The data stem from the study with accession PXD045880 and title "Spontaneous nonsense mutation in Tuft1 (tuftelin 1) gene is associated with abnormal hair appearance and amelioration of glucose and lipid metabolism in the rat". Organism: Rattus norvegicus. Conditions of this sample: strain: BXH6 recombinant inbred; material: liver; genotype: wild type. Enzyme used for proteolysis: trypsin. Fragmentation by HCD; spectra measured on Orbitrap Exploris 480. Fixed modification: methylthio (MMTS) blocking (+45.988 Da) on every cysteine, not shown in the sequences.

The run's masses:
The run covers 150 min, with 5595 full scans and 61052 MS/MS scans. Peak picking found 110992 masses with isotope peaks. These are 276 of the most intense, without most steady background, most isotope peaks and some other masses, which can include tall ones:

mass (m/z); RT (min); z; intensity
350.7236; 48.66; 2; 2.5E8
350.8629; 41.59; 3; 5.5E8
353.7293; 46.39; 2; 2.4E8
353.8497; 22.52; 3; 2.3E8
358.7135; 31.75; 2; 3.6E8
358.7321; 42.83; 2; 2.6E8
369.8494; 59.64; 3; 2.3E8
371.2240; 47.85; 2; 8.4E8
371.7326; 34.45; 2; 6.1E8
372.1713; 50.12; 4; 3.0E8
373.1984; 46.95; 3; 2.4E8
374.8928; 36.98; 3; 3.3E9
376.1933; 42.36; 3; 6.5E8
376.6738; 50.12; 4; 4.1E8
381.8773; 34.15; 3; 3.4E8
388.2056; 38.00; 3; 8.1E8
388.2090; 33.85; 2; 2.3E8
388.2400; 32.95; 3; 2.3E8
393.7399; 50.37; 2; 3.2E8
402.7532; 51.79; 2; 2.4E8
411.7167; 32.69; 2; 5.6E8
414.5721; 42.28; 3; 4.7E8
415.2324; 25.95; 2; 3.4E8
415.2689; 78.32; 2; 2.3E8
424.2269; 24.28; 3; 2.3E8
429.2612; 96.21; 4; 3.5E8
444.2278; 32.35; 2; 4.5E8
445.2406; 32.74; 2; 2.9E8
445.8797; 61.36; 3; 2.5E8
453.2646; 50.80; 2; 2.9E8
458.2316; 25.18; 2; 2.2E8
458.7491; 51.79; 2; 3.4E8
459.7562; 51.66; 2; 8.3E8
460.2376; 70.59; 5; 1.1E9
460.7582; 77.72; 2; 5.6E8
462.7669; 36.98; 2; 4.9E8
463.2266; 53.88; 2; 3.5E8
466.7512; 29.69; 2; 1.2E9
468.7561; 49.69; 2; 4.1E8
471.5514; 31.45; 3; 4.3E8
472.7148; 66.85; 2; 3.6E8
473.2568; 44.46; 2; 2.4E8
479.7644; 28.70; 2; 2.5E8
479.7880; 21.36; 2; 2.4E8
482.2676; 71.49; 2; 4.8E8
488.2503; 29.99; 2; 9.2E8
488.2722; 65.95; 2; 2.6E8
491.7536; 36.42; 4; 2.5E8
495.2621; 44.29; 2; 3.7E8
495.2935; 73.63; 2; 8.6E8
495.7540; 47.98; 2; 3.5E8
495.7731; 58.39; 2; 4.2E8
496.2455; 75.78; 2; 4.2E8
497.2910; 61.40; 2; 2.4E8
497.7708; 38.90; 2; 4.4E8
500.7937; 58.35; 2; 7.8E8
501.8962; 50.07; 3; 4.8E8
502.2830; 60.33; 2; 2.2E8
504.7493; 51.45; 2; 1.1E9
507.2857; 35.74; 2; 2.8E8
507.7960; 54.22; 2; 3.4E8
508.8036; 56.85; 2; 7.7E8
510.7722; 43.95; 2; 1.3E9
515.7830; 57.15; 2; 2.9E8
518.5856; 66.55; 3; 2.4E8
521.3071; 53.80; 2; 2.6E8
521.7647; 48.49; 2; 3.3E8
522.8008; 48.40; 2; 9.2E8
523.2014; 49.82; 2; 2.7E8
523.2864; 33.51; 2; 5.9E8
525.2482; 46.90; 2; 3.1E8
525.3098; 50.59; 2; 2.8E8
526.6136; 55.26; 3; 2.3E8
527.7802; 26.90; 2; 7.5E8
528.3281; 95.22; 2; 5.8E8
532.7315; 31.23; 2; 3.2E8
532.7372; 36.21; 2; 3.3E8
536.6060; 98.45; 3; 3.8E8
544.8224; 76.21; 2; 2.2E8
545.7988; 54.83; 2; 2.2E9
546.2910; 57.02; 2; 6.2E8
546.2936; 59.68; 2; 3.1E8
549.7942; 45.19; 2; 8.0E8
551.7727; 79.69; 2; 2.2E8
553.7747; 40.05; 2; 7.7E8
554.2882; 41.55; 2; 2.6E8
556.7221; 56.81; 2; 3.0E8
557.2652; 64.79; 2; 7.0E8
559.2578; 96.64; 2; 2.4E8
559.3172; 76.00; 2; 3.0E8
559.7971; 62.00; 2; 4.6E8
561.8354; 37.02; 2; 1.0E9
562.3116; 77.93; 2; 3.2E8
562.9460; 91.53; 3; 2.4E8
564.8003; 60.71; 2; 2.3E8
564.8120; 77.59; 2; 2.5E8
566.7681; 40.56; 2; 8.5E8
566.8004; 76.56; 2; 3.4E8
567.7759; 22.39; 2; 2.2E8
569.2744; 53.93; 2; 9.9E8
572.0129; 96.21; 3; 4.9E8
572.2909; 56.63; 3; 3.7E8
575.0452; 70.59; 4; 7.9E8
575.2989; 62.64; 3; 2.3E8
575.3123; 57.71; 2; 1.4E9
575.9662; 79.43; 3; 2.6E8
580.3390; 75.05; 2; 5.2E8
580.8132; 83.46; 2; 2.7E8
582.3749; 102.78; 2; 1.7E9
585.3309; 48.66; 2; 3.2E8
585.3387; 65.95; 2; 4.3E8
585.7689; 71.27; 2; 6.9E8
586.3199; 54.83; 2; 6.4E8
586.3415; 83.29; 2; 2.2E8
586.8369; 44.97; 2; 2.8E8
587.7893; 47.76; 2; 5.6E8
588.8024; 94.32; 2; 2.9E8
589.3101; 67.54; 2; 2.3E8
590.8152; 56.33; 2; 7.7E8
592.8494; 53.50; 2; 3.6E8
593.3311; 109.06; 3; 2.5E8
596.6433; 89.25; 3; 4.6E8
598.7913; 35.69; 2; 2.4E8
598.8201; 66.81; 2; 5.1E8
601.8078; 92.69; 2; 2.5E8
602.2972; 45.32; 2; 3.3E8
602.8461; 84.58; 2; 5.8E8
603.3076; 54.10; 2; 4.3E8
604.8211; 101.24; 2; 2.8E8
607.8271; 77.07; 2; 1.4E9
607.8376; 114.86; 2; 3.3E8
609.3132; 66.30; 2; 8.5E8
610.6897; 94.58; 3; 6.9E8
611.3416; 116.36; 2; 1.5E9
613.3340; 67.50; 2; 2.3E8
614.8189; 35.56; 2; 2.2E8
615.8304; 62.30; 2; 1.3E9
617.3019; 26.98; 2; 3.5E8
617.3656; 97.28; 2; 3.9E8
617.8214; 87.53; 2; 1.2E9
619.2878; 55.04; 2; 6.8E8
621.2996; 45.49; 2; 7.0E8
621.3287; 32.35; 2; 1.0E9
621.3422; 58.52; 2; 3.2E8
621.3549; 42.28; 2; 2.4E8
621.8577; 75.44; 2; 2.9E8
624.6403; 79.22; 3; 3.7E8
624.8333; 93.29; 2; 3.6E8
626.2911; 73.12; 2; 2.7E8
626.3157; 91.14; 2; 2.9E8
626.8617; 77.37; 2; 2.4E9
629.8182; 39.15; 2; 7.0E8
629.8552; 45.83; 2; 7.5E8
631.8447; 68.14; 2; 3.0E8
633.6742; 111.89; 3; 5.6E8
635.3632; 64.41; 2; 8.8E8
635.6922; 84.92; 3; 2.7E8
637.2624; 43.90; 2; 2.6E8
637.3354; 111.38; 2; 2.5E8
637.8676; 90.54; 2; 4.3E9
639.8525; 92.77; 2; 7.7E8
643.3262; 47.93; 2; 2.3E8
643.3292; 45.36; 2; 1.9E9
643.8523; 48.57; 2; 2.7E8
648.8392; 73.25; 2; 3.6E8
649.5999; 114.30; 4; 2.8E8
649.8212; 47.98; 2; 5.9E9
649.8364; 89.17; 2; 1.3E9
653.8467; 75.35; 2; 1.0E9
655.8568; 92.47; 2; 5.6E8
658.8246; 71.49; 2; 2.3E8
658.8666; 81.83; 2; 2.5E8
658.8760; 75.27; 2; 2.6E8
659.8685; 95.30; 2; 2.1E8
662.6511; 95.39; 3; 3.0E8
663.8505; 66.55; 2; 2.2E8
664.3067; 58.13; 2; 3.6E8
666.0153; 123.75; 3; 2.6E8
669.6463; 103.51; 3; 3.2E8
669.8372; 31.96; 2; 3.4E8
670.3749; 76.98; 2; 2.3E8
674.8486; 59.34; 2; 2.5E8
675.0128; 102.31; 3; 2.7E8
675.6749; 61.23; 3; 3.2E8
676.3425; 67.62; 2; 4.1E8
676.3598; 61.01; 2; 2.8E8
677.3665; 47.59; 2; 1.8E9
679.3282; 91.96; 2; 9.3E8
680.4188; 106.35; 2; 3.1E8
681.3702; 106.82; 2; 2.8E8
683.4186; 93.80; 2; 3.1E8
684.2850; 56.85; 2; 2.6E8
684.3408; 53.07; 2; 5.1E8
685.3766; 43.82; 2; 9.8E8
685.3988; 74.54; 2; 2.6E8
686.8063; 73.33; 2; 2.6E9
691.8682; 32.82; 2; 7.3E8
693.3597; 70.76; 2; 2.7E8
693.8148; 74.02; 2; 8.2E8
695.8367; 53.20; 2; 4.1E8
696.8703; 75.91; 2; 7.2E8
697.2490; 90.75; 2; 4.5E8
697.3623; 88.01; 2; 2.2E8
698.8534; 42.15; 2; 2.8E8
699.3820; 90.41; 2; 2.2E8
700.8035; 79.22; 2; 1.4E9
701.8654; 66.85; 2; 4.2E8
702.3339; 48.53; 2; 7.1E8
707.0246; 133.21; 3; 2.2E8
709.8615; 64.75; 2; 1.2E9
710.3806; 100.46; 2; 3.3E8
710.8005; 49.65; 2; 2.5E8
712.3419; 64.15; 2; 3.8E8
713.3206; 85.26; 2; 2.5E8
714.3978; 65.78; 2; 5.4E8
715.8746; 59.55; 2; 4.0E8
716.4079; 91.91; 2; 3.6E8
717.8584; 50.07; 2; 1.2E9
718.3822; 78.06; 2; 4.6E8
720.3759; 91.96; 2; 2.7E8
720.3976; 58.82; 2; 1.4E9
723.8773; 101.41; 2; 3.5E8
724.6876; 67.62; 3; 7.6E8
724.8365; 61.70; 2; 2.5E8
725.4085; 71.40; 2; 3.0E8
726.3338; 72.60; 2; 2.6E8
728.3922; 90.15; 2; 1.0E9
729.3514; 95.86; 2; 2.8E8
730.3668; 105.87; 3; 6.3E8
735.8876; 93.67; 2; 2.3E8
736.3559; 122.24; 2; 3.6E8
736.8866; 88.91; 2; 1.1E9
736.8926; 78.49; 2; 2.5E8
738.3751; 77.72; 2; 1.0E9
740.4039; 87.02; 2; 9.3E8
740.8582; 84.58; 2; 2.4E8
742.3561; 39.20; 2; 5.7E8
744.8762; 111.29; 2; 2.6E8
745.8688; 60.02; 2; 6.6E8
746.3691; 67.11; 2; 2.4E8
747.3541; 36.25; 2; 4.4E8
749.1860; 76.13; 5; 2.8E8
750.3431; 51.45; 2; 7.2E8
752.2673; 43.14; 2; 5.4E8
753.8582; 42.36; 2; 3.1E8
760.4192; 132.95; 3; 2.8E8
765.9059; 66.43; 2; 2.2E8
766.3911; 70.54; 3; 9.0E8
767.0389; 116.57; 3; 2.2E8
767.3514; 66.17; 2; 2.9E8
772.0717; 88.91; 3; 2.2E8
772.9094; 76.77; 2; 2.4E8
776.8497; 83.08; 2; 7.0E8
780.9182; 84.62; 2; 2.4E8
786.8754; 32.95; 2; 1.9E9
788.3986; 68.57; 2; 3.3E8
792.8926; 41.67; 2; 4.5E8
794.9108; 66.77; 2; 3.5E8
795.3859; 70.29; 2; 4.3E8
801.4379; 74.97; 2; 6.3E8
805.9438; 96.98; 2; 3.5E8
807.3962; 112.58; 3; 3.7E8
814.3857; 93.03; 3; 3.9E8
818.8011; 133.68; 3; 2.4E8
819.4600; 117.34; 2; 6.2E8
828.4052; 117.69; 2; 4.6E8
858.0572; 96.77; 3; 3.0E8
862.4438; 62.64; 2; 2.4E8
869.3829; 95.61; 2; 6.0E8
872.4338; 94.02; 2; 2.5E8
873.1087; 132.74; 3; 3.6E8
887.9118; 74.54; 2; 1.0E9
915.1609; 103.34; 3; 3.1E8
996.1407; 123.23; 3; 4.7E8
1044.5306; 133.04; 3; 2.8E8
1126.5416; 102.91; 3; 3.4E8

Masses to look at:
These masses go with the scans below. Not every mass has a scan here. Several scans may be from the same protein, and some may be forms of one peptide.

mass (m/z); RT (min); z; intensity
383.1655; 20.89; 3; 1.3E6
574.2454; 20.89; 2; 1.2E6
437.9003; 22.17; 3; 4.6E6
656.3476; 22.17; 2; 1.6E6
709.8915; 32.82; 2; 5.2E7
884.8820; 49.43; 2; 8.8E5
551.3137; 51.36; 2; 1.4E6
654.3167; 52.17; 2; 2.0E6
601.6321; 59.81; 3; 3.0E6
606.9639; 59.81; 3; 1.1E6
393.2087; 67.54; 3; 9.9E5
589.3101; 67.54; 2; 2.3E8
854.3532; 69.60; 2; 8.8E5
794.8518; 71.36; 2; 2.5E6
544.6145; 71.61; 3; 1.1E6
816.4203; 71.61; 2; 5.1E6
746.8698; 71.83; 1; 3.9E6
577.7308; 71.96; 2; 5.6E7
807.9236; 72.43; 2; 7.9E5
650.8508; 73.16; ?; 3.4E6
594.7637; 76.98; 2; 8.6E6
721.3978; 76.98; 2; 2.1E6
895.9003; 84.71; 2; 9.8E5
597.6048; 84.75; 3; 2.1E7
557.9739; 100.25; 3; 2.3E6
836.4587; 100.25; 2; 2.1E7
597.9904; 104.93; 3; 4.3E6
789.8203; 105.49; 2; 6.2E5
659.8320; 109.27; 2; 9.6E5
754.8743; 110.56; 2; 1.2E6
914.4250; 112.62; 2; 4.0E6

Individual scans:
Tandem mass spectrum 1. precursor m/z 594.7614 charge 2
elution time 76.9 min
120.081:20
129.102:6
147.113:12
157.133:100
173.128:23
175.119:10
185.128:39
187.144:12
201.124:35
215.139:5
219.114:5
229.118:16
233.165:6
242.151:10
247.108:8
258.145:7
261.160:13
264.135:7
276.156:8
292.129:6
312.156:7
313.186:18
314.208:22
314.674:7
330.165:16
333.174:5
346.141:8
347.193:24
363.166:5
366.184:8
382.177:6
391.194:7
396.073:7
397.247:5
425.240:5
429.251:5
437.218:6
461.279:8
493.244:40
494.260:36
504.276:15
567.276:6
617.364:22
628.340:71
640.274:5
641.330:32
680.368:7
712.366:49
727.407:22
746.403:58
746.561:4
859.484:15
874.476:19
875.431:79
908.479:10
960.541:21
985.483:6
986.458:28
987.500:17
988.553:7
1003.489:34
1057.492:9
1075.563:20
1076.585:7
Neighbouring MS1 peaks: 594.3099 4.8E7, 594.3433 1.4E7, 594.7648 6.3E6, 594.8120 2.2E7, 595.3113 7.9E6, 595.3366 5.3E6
Peak annotations: y1+ = 147.113, y8+ = 908.479, y2+ = 276.156, y6+ = 680.368, b3+ = 396.073, y2-H2O+ = 258.145, y1-H2O+ = 129.102, y5+ = 567.276, y3+ = 333.174
Shortlist:
1. MCDIIYAGEK (0.90)
Protein: Enoyl-CoA hydratase, mitochondrial (Echs1, P14604)
Likely interfering peptide: IDTIEIITDR (2+, m/z 594.83): y1+ = 175.119, b2+ = 229.118, b3+ = 330.165, y3+ = 391.194, y4+ = 504.276, y5+ = 617.364, y6+ = 746.403, y7+ = 859.484, y8+ = 960.541, y9+ = 1075.563

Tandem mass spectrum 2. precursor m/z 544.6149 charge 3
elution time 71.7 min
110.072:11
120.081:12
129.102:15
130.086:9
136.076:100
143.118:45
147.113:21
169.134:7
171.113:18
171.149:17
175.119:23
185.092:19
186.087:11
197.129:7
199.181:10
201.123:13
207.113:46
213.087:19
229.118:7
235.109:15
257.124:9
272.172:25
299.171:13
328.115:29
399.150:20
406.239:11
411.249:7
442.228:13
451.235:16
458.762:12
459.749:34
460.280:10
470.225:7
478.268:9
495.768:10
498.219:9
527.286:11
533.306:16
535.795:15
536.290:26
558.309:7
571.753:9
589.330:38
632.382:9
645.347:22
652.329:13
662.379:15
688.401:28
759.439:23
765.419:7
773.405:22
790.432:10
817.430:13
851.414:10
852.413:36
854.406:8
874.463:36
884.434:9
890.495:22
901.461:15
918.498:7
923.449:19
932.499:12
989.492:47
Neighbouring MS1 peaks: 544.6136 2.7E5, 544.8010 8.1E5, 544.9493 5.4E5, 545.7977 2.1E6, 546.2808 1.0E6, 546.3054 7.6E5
Peak annotations: immonium Y = 136.076, y1+ = 147.113, y1-H2O+ = 129.102, y5+ = 652.329, b2+ = 186.087, y1-NH3+ = 130.086, b3+ = 257.124, y6+ = 765.419
Shortlist:
1. GQAPVIDGELYNEVK (0.90)
Protein: Nuclear migration protein nudC (Nudc, Q63525)

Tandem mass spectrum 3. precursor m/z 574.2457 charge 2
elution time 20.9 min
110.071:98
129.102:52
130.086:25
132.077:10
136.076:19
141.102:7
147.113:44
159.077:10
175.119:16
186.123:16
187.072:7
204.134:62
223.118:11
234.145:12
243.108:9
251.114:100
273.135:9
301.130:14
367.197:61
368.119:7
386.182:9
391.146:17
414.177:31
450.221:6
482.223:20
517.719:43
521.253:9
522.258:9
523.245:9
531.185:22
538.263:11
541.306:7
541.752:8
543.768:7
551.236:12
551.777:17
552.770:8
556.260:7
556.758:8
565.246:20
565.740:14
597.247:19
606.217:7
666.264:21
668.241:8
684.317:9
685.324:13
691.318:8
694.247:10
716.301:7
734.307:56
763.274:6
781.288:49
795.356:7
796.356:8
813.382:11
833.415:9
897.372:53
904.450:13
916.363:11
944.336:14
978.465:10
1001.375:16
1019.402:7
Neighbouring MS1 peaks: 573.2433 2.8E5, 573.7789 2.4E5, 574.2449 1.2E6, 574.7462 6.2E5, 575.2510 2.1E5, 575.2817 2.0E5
Peak annotations: b2+ = 251.114, immonium H = 110.071, y2+ = 204.134, y3+ = 367.197, y6+ = 734.307, y7+ = 897.372, y1-H2O+ = 129.102, b6+ = 781.288, y1+ = 147.113, y8++ = 517.719, b3+ = 414.177, y1-NH3+ = 130.086, internal YHDD = 531.185, b5+ = 666.264, y4+ = 482.223, y5+ = 597.247, immonium Y = 136.076, b6++ = 391.146, y2-H2O+ = 186.123, b8+ = 1001.375, internal HY = 301.130, b4+ = 551.236, a2+ = 223.118, a3+ = 386.182, internal HY-CO = 273.135, y6-H2O+ = 716.301, internal HDD = 368.119, b6-H2O+ = 763.274
Shortlist:
1. [+42.0106]-AHYHDDYGK (0.99)
Protein: Uricase (Uox, P09118)

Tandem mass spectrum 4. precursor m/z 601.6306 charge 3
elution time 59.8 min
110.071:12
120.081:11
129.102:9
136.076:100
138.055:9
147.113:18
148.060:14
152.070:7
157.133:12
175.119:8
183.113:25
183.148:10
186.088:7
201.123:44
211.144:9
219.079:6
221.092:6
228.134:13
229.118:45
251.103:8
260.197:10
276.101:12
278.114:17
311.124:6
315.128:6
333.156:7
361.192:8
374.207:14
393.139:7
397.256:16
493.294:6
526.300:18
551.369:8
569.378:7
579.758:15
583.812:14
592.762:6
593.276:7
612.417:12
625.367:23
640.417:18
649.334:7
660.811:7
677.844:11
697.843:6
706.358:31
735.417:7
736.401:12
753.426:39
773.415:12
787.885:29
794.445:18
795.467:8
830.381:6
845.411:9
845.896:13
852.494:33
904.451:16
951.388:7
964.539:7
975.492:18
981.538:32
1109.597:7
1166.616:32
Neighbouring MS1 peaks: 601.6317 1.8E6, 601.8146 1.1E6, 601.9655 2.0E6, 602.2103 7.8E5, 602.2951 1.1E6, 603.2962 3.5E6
Peak annotations: immonium Y = 136.076, b2+ = 229.118, a2+ = 201.123, y6+ = 753.426, y7+ = 852.494, y8+ = 981.538, y10+ = 1166.616, y13++ = 706.358, y14++ = 787.885, y5+ = 625.367, y4+ = 526.300, y1+ = 147.113, internal YGG = 278.114, y3+ = 397.256, y10++ = 583.812, internal VQ = 228.134, y6-NH3+ = 736.401, immonium H = 110.071, y12++ = 677.844, y2+ = 260.197, y1-H2O+ = 129.102, y9+ = 1109.597, y6-H2O+ = 735.417, internal DYGG = 393.139, b9+ = 951.388, y11++ = 649.334, internal GQ = 186.088, internal YG = 221.092, internal GQE = 315.128, y13-NH3++ = 697.843
Shortlist:
1. LDYGGMGQEVQVEHIK (0.99)
Protein: Carboxymethylenebutenolidase homolog (Cmbl, Q7TP52)

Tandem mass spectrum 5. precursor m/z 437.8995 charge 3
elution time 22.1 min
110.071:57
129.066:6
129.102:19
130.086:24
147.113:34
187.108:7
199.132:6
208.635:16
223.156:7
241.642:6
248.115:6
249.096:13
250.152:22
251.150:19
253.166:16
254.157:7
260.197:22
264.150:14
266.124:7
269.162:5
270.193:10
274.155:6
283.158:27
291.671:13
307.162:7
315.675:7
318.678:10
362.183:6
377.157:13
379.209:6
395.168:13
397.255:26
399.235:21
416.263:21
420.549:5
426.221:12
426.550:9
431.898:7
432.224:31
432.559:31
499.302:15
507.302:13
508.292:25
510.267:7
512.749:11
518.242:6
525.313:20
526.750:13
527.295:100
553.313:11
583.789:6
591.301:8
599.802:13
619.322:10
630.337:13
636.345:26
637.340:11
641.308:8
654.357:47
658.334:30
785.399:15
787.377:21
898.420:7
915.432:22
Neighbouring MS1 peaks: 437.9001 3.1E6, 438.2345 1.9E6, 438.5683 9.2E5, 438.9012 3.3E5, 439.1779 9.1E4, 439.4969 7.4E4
Peak annotations: b4+ = 527.295, immonium H = 110.071, y5+ = 654.357, y1+ = 147.113, precursor-NH3+++ isotope = 432.559, precursor-NH3+++ = 432.224, b5+ = 658.334, y3+ = 397.255, y5-H2O+ = 636.345, y4-NH3+ = 508.292, y1-NH3+ = 130.086, b7+ = 915.432, y2+ = 260.197, b3+ = 399.235, b6+ = 787.377, y4+ = 525.313, y1-H2O+ = 129.102, internal HL = 251.150, b2-NH3+ = 253.166, a4+ = 499.302, y6+ = 785.399, b4++ = 264.150, b8++ = 526.750, y4-H2O+ = 507.302, a5+ = 630.337, internal EQH-H2O = 377.157, internal EQH = 395.168, y9++ = 599.802, y8-H2O++ = 512.749, b2+ = 270.193, y5-H2O++ = 318.678, b5-NH3+ = 641.308, internal HL-CO = 223.156, internal QH = 266.124, b4-NH3+ = 510.267, precursor-H2O+++ = 431.898, b8-NH3++ = 518.242, y3++ = 199.132, internal QHL = 379.209
Shortlist:
1. LREQMEQHLK (0.99)
Protein: Medium-chain acyl-CoA ligase ACSF2, mitochondrial (Acsf2, Q499N5)

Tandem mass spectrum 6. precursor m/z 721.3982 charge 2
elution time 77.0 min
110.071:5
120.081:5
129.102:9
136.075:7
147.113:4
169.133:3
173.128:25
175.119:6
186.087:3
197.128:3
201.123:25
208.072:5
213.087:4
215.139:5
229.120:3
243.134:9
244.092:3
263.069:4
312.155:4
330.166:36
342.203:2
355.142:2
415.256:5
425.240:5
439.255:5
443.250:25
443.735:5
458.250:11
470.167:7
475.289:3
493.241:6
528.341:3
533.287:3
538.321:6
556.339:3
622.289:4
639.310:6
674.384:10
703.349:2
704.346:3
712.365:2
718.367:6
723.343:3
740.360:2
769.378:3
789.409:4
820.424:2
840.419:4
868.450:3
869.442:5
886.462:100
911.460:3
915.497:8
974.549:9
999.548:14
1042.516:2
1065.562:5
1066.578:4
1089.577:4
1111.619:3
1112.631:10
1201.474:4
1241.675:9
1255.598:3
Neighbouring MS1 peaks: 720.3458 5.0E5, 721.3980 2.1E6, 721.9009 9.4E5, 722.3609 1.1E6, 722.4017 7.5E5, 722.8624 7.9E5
Peak annotations: y9+ = 886.462, b3+ = 330.166, b4+ = 443.250, a2+ = 173.128, b2+ = 201.123, y10+ = 999.548, y7+ = 674.384, y11+ = 1112.631, y1-H2O+ = 129.102, internal EL = 243.134, y12+ = 1241.675, b5-H2O+ = 538.321, a4+ = 415.256, y9-NH3+ = 869.442, b4-H2O+ = 425.240, internal LT = 215.139, y9++ = 443.735, internal LLPD = 439.255, internal PD = 213.087, b3-H2O+ = 312.155, y1+ = 147.113, y8+ = 789.409, internal AN = 186.087, internal LT-H2O = 197.128, internal DGA = 244.092, y9-H2O+ = 868.450, y4+ = 475.289, b5+ = 556.339, a5+ = 528.341, internal VE = 229.120, internal VEL = 342.203
Shortlist:
1. TVELLPDGAANLTK (0.99)
Protein: Coiled-coil domain-containing protein 22 (Ccdc22, P86182)

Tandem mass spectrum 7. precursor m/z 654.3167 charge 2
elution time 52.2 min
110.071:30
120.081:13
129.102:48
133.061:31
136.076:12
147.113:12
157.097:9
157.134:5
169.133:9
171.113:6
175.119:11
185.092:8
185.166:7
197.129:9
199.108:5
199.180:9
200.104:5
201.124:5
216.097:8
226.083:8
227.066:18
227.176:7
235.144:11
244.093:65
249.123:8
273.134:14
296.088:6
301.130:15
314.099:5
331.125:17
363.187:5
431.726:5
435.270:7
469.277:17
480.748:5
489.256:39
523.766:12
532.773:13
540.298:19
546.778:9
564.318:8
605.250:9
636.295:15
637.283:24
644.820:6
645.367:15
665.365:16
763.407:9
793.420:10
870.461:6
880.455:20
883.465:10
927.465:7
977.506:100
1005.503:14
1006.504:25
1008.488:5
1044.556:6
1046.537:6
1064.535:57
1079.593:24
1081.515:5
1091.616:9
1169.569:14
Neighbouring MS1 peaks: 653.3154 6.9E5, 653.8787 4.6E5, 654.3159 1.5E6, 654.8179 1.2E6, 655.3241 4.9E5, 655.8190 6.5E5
Peak annotations: y8+ = 977.506, b2+ = 244.093, y9+ = 1064.535, y8++ = 489.256, y7+ = 880.455, b2-NH3+ = 227.066, b3+ = 331.125, y5+ = 665.365, immonium F = 120.081, y9++ = 532.773, y9-H2O++ = 523.766, y1+ = 175.119, y6+ = 793.420, internal SP-CO = 157.097, internal SP = 185.092, a2+ = 216.097, y4+ = 564.318, b2-H2O+ = 226.083, y3+ = 435.270, b3-NH3+ = 314.099, y7-H2O++ = 431.726
Shortlist:
1. DQSPSQTEFLR (0.99)
Protein: Heme oxygenase 1 (Hmox1, P06762)

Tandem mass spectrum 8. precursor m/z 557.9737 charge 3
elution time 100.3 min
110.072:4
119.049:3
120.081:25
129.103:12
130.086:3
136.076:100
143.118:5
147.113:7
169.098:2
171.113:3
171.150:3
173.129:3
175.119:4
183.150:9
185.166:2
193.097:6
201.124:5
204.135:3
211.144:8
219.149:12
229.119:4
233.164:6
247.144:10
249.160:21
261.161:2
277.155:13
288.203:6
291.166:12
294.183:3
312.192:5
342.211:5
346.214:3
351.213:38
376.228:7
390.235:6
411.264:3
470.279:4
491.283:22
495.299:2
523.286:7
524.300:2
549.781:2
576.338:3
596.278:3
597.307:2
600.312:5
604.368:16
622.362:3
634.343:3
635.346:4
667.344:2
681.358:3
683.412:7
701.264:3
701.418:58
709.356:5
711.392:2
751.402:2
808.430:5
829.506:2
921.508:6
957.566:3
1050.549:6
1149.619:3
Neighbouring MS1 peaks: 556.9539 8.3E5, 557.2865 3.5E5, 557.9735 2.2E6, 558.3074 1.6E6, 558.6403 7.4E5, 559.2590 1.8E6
Peak annotations: immonium Y = 136.076, y7+ = 701.418, y7++ = 351.213, immonium F = 120.081, y5+ = 491.283, a2+ = 249.160, y6+ = 604.368, b2+ = 277.155, y1-H2O+ = 129.103, y3+ = 291.166, internal VF-CO = 219.149, internal VF = 247.144, internal PL-CO = 183.150, internal PL = 211.144, b3+ = 376.228, y1+ = 147.113, y7-H2O+ = 683.412, b4+ = 523.286, y9+ = 921.508, y4+ = 390.235, y10+ = 1050.549, internal TV = 201.124, y7-H2O++ = 342.211, b7+ = 808.430, internal PLT = 312.192, internal VE = 229.119, y11+ = 1149.619, internal VFV = 346.214, b5+ = 622.362, y2+ = 204.135, internal TV-CO = 173.129, internal PLT-H2O = 294.183, y1-NH3+ = 130.086, internal PLTV = 411.264, b6+ = 751.402, a4+ = 495.299
Shortlist:
1. YIVFVEGYPLTVSGK (0.99)
Protein: Medium-chain acyl-CoA ligase ACSF2, mitochondrial (Acsf2, Q499N5)

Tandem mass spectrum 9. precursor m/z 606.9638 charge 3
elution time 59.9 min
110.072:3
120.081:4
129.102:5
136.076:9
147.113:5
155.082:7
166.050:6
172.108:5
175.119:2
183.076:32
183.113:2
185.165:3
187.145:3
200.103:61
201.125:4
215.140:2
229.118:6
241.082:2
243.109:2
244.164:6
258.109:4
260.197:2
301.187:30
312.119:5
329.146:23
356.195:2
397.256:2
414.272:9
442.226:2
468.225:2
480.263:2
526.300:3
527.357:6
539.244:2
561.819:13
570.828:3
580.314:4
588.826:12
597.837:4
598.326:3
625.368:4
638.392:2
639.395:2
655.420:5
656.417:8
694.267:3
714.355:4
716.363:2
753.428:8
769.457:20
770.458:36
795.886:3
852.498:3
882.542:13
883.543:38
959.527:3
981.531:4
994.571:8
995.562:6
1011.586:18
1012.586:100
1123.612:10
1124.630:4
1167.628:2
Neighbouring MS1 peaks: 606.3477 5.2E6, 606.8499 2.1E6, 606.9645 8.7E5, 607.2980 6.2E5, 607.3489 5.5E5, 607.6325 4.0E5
Relative to scan 4, this peptide measures about 16.00 Da heavier. The peaks in common include that scan's y1+, y2+, y3+, y4+, y5+, y6+, y7+ and y8+. Moved by the same mass, divided by the ion's charge: that scan's y13++ to 714.355, y14++ to 795.886.
Peak annotations: immonium Y = 136.076, y6+ = 753.428, b2+ = 229.118, y1-H2O+ = 129.102, y1+ = 147.113, y5+ = 625.368, y13++ = 714.355, y8+ = 981.531, a2+ = 201.125, y14++ = 795.886, y4+ = 526.300, y7+ = 852.498, immonium H = 110.072, y3+ = 397.256, y2+ = 260.197
Shortlist:
1. LDYGGM[+15.9949]GQEVQVEHIK (0.90)
Protein: Carboxymethylenebutenolidase homolog (Cmbl, Q7TP52)

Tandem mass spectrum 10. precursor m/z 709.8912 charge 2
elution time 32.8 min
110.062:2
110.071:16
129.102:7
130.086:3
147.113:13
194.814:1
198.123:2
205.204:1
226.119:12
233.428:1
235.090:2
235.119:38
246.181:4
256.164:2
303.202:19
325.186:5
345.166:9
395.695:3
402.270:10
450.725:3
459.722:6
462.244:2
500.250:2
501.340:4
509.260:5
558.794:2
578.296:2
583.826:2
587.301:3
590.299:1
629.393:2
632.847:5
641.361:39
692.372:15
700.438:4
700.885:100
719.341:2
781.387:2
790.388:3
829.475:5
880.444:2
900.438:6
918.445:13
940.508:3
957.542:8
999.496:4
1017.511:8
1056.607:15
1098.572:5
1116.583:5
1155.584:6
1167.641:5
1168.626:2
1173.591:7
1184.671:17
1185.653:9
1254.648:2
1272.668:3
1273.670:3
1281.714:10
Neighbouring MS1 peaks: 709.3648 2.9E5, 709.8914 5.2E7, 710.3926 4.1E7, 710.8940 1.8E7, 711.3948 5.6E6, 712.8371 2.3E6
Peak annotations: precursor-H2O++ = 700.885, y12++ = 641.361, b2+ = 235.119, y3+ = 303.202, y11+ = 1184.671, immonium H = 110.071, y10+ = 1056.607, y1+ = 147.113, b8+ = 918.445, internal PQ = 226.119, y4+ = 402.270, y12+ = 1281.714, b3-H2O+ = 345.166, y9+ = 957.542, b9+ = 1017.511, b11+ = 1173.591, y1-H2O+ = 129.102, b11-H2O+ = 1155.584, b8-H2O+ = 900.438, b8++ = 459.722, b10+ = 1116.583, b10-H2O+ = 1098.572, b9++ = 509.260, y12-NH3++ = 632.847, internal PQV = 325.186, y11-NH3+ = 1167.641, y8+ = 829.475, b9-H2O+ = 999.496, y5+ = 501.340, y7+ = 700.438, y2+ = 246.181, b12+ isotope = 1273.670, b12+ = 1272.668, y1-NH3+ = 130.086, b8-H2O++ = 450.725, b11++ = 587.301, b7++ = 395.695, y9-NH3+ = 940.508, b7+ = 790.388, b6+ = 719.341, y6+ = 629.393, b11-H2O++ = 578.296, b10++ = 558.794, b9-H2O++ = 500.250, y11-H2O++ = 583.826, b4+ = 462.244, internal PQ-CO = 198.123, internal VVG = 256.164, b12-H2O+ = 1254.648, b5+ = 590.299
Shortlist:
1. HPQVQEAQVVGVK (0.99)
Protein: Medium-chain acyl-CoA ligase ACSF2, mitochondrial (Acsf2, Q499N5)

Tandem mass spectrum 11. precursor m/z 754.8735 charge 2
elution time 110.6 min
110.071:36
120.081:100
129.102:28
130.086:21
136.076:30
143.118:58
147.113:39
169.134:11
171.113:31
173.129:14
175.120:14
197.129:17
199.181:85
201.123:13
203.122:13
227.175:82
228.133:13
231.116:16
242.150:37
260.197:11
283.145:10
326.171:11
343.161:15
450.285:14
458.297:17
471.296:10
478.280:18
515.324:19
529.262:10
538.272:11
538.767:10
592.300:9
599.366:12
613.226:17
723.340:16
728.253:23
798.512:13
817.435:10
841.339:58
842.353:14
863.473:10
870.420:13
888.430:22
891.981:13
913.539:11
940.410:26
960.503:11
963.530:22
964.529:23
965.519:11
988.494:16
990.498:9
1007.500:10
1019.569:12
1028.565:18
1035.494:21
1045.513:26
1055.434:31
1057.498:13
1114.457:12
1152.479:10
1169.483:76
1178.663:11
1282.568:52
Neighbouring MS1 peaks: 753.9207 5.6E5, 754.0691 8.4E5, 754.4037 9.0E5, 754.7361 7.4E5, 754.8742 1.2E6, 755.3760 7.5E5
Peak annotations: a2+ = 199.181, b2+ = 227.175, y10+ = 1169.483, y7+ = 841.339, y11+ = 1282.568, y1+ = 147.113, y9+ = 1055.434, y1-H2O+ = 129.102, y8+ = 940.410, y6+ = 728.253, y1-NH3+ = 130.086, y5+ = 613.226, internal IND = 343.161
Shortlist:
1. LLINDVLDTCSEK (0.99)
Protein: Interferon-induced helicase C domain-containing protein 1 (Ifih1, A6HLW0)

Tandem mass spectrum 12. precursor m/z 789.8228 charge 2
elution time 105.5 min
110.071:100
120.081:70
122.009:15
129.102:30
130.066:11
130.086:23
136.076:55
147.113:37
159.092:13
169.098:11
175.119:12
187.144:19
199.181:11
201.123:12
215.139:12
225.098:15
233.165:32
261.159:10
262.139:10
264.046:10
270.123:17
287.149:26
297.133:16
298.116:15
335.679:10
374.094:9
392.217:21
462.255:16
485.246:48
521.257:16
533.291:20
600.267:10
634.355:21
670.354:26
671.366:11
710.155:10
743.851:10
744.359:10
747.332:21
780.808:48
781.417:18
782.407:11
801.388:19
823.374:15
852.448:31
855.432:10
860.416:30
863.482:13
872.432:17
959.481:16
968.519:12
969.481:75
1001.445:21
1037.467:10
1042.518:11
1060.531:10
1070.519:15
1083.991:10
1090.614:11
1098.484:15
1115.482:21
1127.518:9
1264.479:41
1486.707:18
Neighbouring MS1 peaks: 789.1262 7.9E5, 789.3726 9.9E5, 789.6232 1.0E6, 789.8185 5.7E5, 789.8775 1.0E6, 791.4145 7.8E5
Peak annotations: immonium F = 120.081, precursor-H2O++ = 780.808, y11+ = 1264.479, y1+ = 147.113, y8+ = 852.448, y1-H2O+ = 129.102, a2+ = 287.149, y1-NH3+ = 130.086, y10+ = 1115.482, y9+ = 1001.445, y4+ = 392.217, y7+ = 781.417, y5+ = 521.257, b2-H2O+ = 297.133, b2-NH3+ = 298.116, immonium W = 159.092, y2-NH3+ = 201.123, b5-NH3+ = 710.155
Shortlist:
1. QWCNCAFLESSAK (0.90)
Protein: Ras-related protein Rap-1A (Rap1a, P62836)

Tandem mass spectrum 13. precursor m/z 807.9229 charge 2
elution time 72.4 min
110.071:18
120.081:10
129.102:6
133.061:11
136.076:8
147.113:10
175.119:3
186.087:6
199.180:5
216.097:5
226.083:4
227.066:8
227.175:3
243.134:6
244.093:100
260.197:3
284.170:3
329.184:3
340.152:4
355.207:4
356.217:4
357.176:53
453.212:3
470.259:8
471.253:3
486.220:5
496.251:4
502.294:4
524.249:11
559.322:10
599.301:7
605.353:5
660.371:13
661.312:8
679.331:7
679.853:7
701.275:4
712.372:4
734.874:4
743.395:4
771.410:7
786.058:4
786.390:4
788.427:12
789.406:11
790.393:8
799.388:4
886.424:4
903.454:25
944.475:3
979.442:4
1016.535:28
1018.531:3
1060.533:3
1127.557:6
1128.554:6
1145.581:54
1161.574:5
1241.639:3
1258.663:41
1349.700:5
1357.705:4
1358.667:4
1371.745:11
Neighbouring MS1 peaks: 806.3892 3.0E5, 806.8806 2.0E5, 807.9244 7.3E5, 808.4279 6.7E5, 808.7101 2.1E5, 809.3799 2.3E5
Peak annotations: b2+ = 244.093, y10+ = 1145.581, b3+ = 357.176, y11+ = 1258.663, y9+ = 1016.535, y8+ = 903.454, y6+ = 660.371, y7+ = 788.427, y12+ = 1371.745, y5+ = 559.322, y1+ = 147.113, b4+ = 470.259, b2-NH3+ = 227.066, b5+ = 599.301, y10-NH3+ = 1128.554, y1-H2O+ = 129.102, y10-H2O+ = 1127.557, internal IE = 243.134, a2+ = 216.097, internal II-CO = 199.180, internal ELDQ = 486.220, internal IIE = 356.217, b2-H2O+ = 226.083, y8-NH3+ = 886.424, b3-NH3+ = 340.152, y4+ = 502.294, internal II = 227.175, y11-NH3+ = 1241.639, y2+ = 260.197, a3+ = 329.184
Shortlist:
1. DQIIELDQTGNQLK (0.99)
Protein: Microtubule-actin cross-linking factor 1 (Macf1, D3ZHV2)

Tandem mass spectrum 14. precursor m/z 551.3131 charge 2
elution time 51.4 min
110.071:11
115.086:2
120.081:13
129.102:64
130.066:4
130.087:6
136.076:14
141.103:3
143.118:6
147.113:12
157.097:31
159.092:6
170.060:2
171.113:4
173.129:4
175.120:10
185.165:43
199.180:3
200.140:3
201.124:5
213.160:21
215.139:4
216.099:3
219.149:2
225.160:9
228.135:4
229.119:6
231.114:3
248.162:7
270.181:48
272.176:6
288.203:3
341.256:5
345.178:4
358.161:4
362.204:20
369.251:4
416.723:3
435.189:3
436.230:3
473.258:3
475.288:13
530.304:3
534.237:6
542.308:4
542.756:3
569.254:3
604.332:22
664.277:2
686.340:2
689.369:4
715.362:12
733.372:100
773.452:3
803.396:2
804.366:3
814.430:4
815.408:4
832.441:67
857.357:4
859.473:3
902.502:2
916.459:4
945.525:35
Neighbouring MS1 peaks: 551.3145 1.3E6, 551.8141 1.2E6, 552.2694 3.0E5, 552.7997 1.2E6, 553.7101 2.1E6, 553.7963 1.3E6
Peak annotations: y6+ = 733.372, y7+ = 832.441, a2+ = 129.102, b3+ = 270.181, internal VL-CO = 185.165, y8+ = 945.525, b2+ = 157.097, y5+ = 604.332, internal VL = 213.160, y3+ = 362.204, y4+ = 475.288, y6-H2O+ = 715.362, y1+ = 147.113, y2+ = 248.162, internal VE = 229.119, y1-NH3+ = 130.087, internal VE-CO = 201.124, a4+ = 341.256, b4+ = 369.251, precursor-H2O++ = 542.308, internal VEE = 358.161, y7-NH3+ = 815.408, y3-NH3+ = 345.178, y7-H2O+ = 814.430, internal IN = 228.135, y7++ = 416.723, internal NT = 216.099, internal IN-CO = 200.140
Shortlist:
1. GVLVEEINTK (0.99)
Protein: Microtubule-actin cross-linking factor 1 (Macf1, D3ZHV2)

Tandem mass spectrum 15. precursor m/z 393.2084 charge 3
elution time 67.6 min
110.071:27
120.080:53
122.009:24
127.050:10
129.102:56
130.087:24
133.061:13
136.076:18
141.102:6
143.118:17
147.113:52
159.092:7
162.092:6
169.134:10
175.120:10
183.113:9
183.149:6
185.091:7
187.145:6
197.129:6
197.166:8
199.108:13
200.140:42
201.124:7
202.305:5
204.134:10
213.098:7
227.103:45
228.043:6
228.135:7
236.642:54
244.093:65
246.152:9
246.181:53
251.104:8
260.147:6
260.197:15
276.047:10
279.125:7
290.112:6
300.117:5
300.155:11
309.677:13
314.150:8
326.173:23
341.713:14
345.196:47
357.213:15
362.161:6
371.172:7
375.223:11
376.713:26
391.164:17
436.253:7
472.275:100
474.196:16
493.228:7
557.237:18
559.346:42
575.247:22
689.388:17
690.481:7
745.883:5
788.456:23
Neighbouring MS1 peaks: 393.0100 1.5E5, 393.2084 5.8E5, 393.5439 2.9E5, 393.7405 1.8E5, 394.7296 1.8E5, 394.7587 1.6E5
Peak annotations: y4+ = 472.275, b2+ = 244.093, y1-H2O+ = 129.102, y4++ = 236.642, y2+ = 246.181, immonium F = 120.080, y1+ = 147.113, y1-NH3+ = 130.087, internal PEV = 326.173, b5-H2O+ = 575.247, b3+ = 391.164, b4-H2O+ = 474.196, y3-H2O+ = 357.213, y3+ = 375.223
Shortlist:
1. DQFTTLPEVK (0.99)
Protein: Uricase (Uox, P09118)

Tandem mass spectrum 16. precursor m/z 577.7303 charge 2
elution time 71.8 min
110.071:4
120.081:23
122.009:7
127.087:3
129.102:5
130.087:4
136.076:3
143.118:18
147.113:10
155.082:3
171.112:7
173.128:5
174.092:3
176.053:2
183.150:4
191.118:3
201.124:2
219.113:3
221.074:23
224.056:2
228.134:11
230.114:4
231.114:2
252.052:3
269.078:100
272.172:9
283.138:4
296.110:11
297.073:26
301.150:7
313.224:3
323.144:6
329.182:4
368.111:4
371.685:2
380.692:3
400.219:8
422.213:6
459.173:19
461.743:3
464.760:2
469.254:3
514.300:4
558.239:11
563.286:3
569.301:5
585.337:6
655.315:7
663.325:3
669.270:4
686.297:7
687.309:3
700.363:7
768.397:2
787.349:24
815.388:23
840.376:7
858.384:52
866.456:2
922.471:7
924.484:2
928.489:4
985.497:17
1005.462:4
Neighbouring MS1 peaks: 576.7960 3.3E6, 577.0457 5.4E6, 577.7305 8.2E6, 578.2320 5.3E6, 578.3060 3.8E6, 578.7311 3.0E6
Peak annotations: a2+ = 269.078, y7+ = 858.384, b2+ = 297.073, y6+ = 787.349, immonium F = 120.081, y3+ = 459.173, internal QV = 228.134, y2+ = 296.110, y4+ = 558.239, y1+ = 147.113, internal ATQV = 400.219, y7-H2O+ = 840.376, internal ATQ = 301.150, y5+ = 686.297, a1+ = 122.009, y1-H2O+ = 129.102, internal TQ = 230.114, internal ATQ-H2O = 283.138, y5-NH3+ = 669.270, y1-NH3+ = 130.087, internal TQV = 329.182, b3+ = 368.111, y8+ = 1005.462, immonium Y = 136.076, internal FA-CO = 191.118, internal FA = 219.113
Shortlist:
1. CFATQVYCK (0.99)
Protein: Uricase (Uox, P09118)

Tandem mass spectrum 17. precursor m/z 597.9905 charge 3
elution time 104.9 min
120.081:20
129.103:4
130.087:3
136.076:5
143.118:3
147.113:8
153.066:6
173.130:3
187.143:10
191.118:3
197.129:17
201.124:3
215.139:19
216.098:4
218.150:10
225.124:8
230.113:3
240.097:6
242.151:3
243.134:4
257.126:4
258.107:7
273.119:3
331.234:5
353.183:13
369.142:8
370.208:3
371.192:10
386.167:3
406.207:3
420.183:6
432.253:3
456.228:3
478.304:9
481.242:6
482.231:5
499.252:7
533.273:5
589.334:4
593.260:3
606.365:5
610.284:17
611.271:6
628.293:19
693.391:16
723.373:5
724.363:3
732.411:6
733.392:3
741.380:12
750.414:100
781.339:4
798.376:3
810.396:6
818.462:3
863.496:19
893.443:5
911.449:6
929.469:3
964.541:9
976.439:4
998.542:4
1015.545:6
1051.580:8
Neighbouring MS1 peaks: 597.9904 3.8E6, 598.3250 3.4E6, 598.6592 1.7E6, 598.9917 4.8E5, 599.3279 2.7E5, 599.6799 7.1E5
Peak annotations: y7+ = 750.414, immonium F = 120.081, y8+ = 863.496, b5+ = 628.293, a2+ = 215.139, b5-H2O+ = 610.284, y6+ = 693.391, b3-H2O+ = 353.183, b6+ = 741.380, y2+ = 218.150, b3+ = 371.192, y9+ = 964.541, y4+ = 478.304, y1+ = 147.113, y10+ = 1051.580, b2-H2O+ = 225.124, b4+ = 499.252, internal QE = 258.107, b4-H2O+ = 481.242, internal QE-H2O = 240.097, b5-NH3+ = 611.271, y7-H2O+ = 732.411, b7-H2O+ = 810.396, b8-H2O+ = 911.449, y3+ = 331.234, b6-H2O+ = 723.373, b4-NH3+ = 482.231, y5+ = 606.365, b2+ = 243.134, y1-H2O+ = 129.103, internal QQ = 257.126, y5-NH3+ = 589.334, internal SQ = 216.098, y8++ = 432.253, y1-NH3+ = 130.087, internal QQE = 386.167, internal LQ = 242.151, y7-NH3+ = 733.392, b8+ = 929.469, internal GSQ = 273.119, y2-NH3+ = 201.124, internal LQQ = 370.208, internal QE-CO = 230.113
Shortlist:
1. ELQQELSTLGSQFLAK (0.99)
Protein: Alpha hemoglobin stabilizing protein (Ahsp, F7F635)

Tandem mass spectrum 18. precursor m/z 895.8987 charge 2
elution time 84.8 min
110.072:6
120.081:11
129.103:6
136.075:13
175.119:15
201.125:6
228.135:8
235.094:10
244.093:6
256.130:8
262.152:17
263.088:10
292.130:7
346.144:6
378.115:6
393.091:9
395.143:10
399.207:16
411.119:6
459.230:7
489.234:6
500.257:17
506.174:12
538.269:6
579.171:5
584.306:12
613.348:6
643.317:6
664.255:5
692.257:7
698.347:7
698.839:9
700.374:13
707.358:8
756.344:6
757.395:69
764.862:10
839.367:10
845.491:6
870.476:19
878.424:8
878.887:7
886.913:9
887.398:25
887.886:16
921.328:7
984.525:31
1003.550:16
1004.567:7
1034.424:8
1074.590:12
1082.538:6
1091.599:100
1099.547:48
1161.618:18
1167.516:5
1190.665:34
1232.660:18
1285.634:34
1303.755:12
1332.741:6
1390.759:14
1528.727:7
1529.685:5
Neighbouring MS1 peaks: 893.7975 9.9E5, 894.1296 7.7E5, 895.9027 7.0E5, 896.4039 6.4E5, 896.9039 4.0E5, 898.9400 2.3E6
Peak annotations: y7+ = 757.395, y10+ = 1099.547, y11+ = 1285.634, y9+ = 984.525, precursor-NH3++ = 887.398, y8+ = 870.476, y4+ = 500.257, y2+ = 262.152, y3+ = 399.207, y1+ = 175.119, y6+ = 700.374, b4+ = 506.174, y14++ = 839.367, y13++ = 764.862, a2+ = 235.094, b2+ = 263.088, y12-NH3++ = 698.839, precursor-H2O++ = 886.913, internal CDQ = 393.091, y12++ = 707.358, internal NL = 228.135, b8+ = 1034.424, b5+ = 692.257, b7+ = 921.328, y13+ = 1528.727, y12-H2O++ = 698.347, y5+ = 613.348, y10-NH3+ = 1082.538, y11++ = 643.317, internal DQ = 244.093, b3+ = 378.115, immonium H = 110.072, y13-NH3++ = 756.344, internal SL = 201.125, a5+ = 664.255, internal CDQW = 579.171
Shortlist:
1. ICDQWDNLGSLTHSR (0.99)
Protein: Alpha-actinin-4 (Actn4, Q9QXQ0)

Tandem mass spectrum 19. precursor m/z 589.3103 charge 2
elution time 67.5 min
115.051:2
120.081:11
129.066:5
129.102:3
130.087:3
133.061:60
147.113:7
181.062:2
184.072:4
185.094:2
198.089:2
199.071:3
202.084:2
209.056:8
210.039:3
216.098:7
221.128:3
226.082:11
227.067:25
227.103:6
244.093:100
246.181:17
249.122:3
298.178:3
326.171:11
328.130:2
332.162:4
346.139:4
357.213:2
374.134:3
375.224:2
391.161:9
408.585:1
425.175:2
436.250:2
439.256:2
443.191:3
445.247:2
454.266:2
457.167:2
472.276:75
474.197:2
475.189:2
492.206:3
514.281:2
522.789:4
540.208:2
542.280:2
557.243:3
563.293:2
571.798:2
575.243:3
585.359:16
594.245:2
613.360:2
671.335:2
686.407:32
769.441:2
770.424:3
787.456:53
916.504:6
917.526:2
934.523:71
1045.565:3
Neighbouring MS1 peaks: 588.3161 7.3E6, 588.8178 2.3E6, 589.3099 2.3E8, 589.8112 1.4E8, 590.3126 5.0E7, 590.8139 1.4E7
Same neutral mass as scan 15, at another charge and at about the same time. The peaks in common include that scan's b2+, b3+, y1+, y2+, y3+ and y4+.
Peak annotations: b2+ = 244.093, y4+ = 472.276, y8+ = 934.523, y7+ = 787.456, y6+ = 686.407, b2-NH3+ = 227.067, y2+ = 246.181, y5+ = 585.359, immonium F = 120.081, b2-H2O+ = 226.082, internal PEV = 326.171, b3+ = 391.161, y1+ = 147.113, a2+ = 216.098, internal PE = 227.103, y9-H2O++ = 522.789, internal FT = 249.122, internal FT-CO = 221.128, b3-NH3+ = 374.134, b5-H2O+ = 575.243, y7-NH3+ = 770.424, b4+ = 492.206, y1-NH3+ = 130.087, y1-H2O+ = 129.102, y3+ = 375.224, b4-H2O+ = 474.197, y3-H2O+ = 357.213, y7-H2O+ = 769.441, internal LPEV = 439.256, y4-H2O+ = 454.266
Shortlist:
1. DQFTTLPEVK (0.99)
Protein: Uricase (Uox, P09118)

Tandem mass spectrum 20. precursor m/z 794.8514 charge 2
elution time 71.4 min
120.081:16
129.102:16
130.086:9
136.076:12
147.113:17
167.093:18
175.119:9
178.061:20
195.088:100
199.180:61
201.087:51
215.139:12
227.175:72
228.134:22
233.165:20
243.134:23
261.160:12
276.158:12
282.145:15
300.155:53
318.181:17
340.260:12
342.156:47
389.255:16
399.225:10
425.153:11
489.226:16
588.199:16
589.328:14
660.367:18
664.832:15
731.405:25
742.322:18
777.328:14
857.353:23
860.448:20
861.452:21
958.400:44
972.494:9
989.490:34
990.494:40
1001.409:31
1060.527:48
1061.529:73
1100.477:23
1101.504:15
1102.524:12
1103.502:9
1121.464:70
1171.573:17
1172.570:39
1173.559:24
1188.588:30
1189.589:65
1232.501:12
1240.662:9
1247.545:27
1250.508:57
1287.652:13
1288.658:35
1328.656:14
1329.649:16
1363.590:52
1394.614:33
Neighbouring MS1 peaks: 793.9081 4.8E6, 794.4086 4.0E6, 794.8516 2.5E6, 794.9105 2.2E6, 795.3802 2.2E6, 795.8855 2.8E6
Peak annotations: b2+ = 195.088, b3+ = 342.156, y11+ = 1394.614, y8+ = 1001.409, y10+ = 1247.545, y9+ = 1100.477, a2+ = 167.093, y1+ = 147.113, immonium F = 120.081, y1-H2O+ = 129.102, b4+ = 489.226, y2+ = 276.158, immonium Y = 136.076, y3+ = 425.153, y1-NH3+ = 130.086
Shortlist:
1. GHFFVGDQIYCEK (0.99)
Protein: PDZ and LIM domain protein 1 (Pdlim1, P52944)
Likely interfering peptide: EAVVQAEEAAAEITR (2+, m/z 793.91): y1+ = 175.119, b2+ = 201.087, b3+ = 300.155, b4+ = 399.225, y5+ = 589.328, y6+ = 660.367, y7+ = 731.405, y8+ = 860.448, y9+ = 989.490, y10+ = 1060.527, y11+ = 1188.588, y12+ = 1287.652

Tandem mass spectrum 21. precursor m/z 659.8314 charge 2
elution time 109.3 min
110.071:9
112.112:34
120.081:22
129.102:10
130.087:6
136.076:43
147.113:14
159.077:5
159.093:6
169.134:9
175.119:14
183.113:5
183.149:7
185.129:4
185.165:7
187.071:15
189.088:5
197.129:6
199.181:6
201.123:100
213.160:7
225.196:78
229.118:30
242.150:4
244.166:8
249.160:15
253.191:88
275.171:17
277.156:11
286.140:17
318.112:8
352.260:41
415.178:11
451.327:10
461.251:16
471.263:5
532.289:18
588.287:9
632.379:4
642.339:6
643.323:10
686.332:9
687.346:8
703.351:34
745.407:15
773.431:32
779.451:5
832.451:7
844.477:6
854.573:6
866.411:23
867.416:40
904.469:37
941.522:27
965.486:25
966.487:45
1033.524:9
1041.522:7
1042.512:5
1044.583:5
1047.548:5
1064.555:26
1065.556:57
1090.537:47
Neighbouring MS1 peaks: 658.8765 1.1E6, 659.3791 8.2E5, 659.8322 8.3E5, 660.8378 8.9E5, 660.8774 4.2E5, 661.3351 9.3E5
Peak annotations: a2+ = 201.123, y10+ = 1090.537, y8+ = 904.469, y7+ = 773.431, b2+ = 229.118, y5+ = 532.289, y3+ = 275.171, b3+ = 286.140, y4+ = 461.251, y1+ = 147.113, y6-NH3+ = 643.323, y1-H2O+ = 129.102, y9+ = 1033.524, internal GEM = 318.112, y1-NH3+ = 130.087, immonium W = 159.093
Shortlist:
1. DLGEMLQAWGAK (0.99)
Protein: Coiled-coil domain-containing protein 22 (Ccdc22, P86182)

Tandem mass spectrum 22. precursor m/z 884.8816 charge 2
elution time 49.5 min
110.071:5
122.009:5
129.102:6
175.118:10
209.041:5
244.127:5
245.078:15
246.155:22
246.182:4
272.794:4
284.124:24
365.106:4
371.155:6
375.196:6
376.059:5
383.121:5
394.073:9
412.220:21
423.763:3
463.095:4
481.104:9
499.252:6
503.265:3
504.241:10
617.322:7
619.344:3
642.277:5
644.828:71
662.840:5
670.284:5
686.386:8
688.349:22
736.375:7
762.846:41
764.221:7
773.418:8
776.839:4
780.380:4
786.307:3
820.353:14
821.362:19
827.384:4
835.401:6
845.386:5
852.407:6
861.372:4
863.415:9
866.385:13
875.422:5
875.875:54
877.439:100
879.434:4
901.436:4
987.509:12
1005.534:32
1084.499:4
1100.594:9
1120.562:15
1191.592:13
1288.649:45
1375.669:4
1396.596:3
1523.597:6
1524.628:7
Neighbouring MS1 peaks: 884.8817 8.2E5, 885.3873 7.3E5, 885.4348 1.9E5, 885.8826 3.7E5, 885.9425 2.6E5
Peak annotations: y7+ = 877.439, y11++ = 644.828, precursor-H2O++ = 875.875, y11+ = 1288.649, y13++ = 762.846, y8+ = 1005.534, internal PAD = 284.124, y12++ = 688.349, y2+ = 246.155, internal PADK = 412.220, y9+ = 1120.562, b2+ = 245.078, y14++ = 820.353, y10+ = 1191.592, y8-H2O+ = 987.509, y4+ = 504.241, y1+ = 175.118, b4+ = 481.104, b3+ = 394.073, y5+ = 617.322, b7+ = 764.221, y3+ = 375.196, internal SPAD = 371.155, b13+ = 1523.597, b3-H2O+ = 376.059, internal DK = 244.127, b4-H2O+ = 463.095, y6+ = 780.380, y12+ = 1375.669, y8++ = 503.265
Shortlist:
1. EDCSPADKPYIEEAR (0.99)
Protein: Carboxymethylenebutenolidase homolog (Cmbl, Q7TP52)

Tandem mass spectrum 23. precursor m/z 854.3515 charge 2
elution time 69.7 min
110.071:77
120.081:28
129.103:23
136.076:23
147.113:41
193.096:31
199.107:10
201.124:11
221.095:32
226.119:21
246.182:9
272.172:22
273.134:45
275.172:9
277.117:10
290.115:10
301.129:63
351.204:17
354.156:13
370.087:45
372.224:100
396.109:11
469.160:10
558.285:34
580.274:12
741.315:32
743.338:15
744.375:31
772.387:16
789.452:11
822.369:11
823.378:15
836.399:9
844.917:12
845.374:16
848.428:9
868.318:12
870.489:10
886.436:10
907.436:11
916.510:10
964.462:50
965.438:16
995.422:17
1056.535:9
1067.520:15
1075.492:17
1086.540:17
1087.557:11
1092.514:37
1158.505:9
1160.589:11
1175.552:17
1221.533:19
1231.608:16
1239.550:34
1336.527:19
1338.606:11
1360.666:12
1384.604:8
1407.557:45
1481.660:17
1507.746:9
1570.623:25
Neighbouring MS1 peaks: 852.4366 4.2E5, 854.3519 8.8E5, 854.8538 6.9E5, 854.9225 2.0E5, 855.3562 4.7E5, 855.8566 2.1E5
Peak annotations: y3+ = 372.224, y8+ = 964.462, b3+ = 370.087, y1+ = 147.113, y9+ = 1092.514, y5+ = 558.285, y10+ = 1239.550, b2+ = 221.095, y6+ = 744.375, a2+ = 193.096, immonium Y = 136.076, y1-H2O+ = 129.103, y10-H2O+ = 1221.533, y9-NH3+ = 1075.492, y10-CH4SO+ = 1175.552, y7+ = 907.436, y11+ = 1338.606, internal CVM[+15.9949] = 396.109, b4+ = 469.160, y2+ = 275.172
Shortlist:
1. GYCVM[+15.9949]QGYWGEPQK (0.99)
Protein: Medium-chain acyl-CoA ligase ACSF2, mitochondrial (Acsf2, Q499N5)

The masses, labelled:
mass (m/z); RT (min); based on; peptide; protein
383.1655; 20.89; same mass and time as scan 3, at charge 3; [+42.0106]-AHYHDDYGK; Uox
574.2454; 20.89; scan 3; [+42.0106]-AHYHDDYGK; Uox
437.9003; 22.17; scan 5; LREQMEQHLK; Acsf2
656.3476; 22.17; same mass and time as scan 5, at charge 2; LREQMEQHLK; Acsf2
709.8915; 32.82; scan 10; HPQVQEAQVVGVK; Acsf2
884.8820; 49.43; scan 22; EDCSPADKPYIEEAR; Cmbl
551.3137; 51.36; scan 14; GVLVEEINTK; Macf1
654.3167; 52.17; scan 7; DQSPSQTEFLR; Hmox1
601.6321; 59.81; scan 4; LDYGGMGQEVQVEHIK; Cmbl
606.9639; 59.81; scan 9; LDYGGM[+15.9949]GQEVQVEHIK; Cmbl
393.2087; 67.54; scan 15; DQFTTLPEVK; Uox
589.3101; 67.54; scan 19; DQFTTLPEVK; Uox
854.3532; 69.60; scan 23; GYCVM[+15.9949]QGYWGEPQK; Acsf2
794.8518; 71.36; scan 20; GHFFVGDQIYCEK; Pdlim1
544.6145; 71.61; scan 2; GQAPVIDGELYNEVK; Nudc
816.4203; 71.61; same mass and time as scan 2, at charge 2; GQAPVIDGELYNEVK; Nudc
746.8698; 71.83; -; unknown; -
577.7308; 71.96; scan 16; CFATQVYCK; Uox
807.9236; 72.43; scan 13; DQIIELDQTGNQLK; Macf1
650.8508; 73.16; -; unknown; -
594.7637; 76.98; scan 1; MCDIIYAGEK; Echs1
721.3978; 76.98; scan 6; TVELLPDGAANLTK; Ccdc22
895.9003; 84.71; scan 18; ICDQWDNLGSLTHSR; Actn4
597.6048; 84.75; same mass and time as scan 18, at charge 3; ICDQWDNLGSLTHSR; Actn4
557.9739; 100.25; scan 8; YIVFVEGYPLTVSGK; Acsf2
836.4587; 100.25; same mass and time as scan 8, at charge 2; YIVFVEGYPLTVSGK; Acsf2
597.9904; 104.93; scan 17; ELQQELSTLGSQFLAK; Ahsp
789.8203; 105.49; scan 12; QWCNCAFLESSAK; Rap1a
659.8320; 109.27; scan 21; DLGEMLQAWGAK; Ccdc22
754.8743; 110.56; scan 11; LLINDVLDTCSEK; Ifih1
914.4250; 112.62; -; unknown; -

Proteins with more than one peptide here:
- Scans 3, 15, 16 and 19: 3 peptides of Uricase (Uox, P09118). These scans cover residues 2-10, 176-185 and 188-196 of its 303 residues.
- Scans 4, 9 and 22: 2 peptides of Carboxymethylenebutenolidase homolog (Cmbl, Q7TP52). These scans cover residues 16-31 and 220-234 of its 245 residues.
- Scans 5, 8, 10 and 23: 4 peptides of Medium-chain acyl-CoA ligase ACSF2, mitochondrial (Acsf2, Q499N5). These scans cover residues 465-478, 532-544, 585-599 and 605-614 of its 615 residues.
- Scans 6 and 21: 2 peptides of Coiled-coil domain-containing protein 22 (Ccdc22, P86182). These scans cover residues 271-282 and 389-402 of its 627 residues.
- Scans 13 and 14: 2 peptides of Microtubule-actin cross-linking factor 1 (Macf1, D3ZHV2). These scans cover residues 2313-2322 and 4539-4552 of its 5430 residues.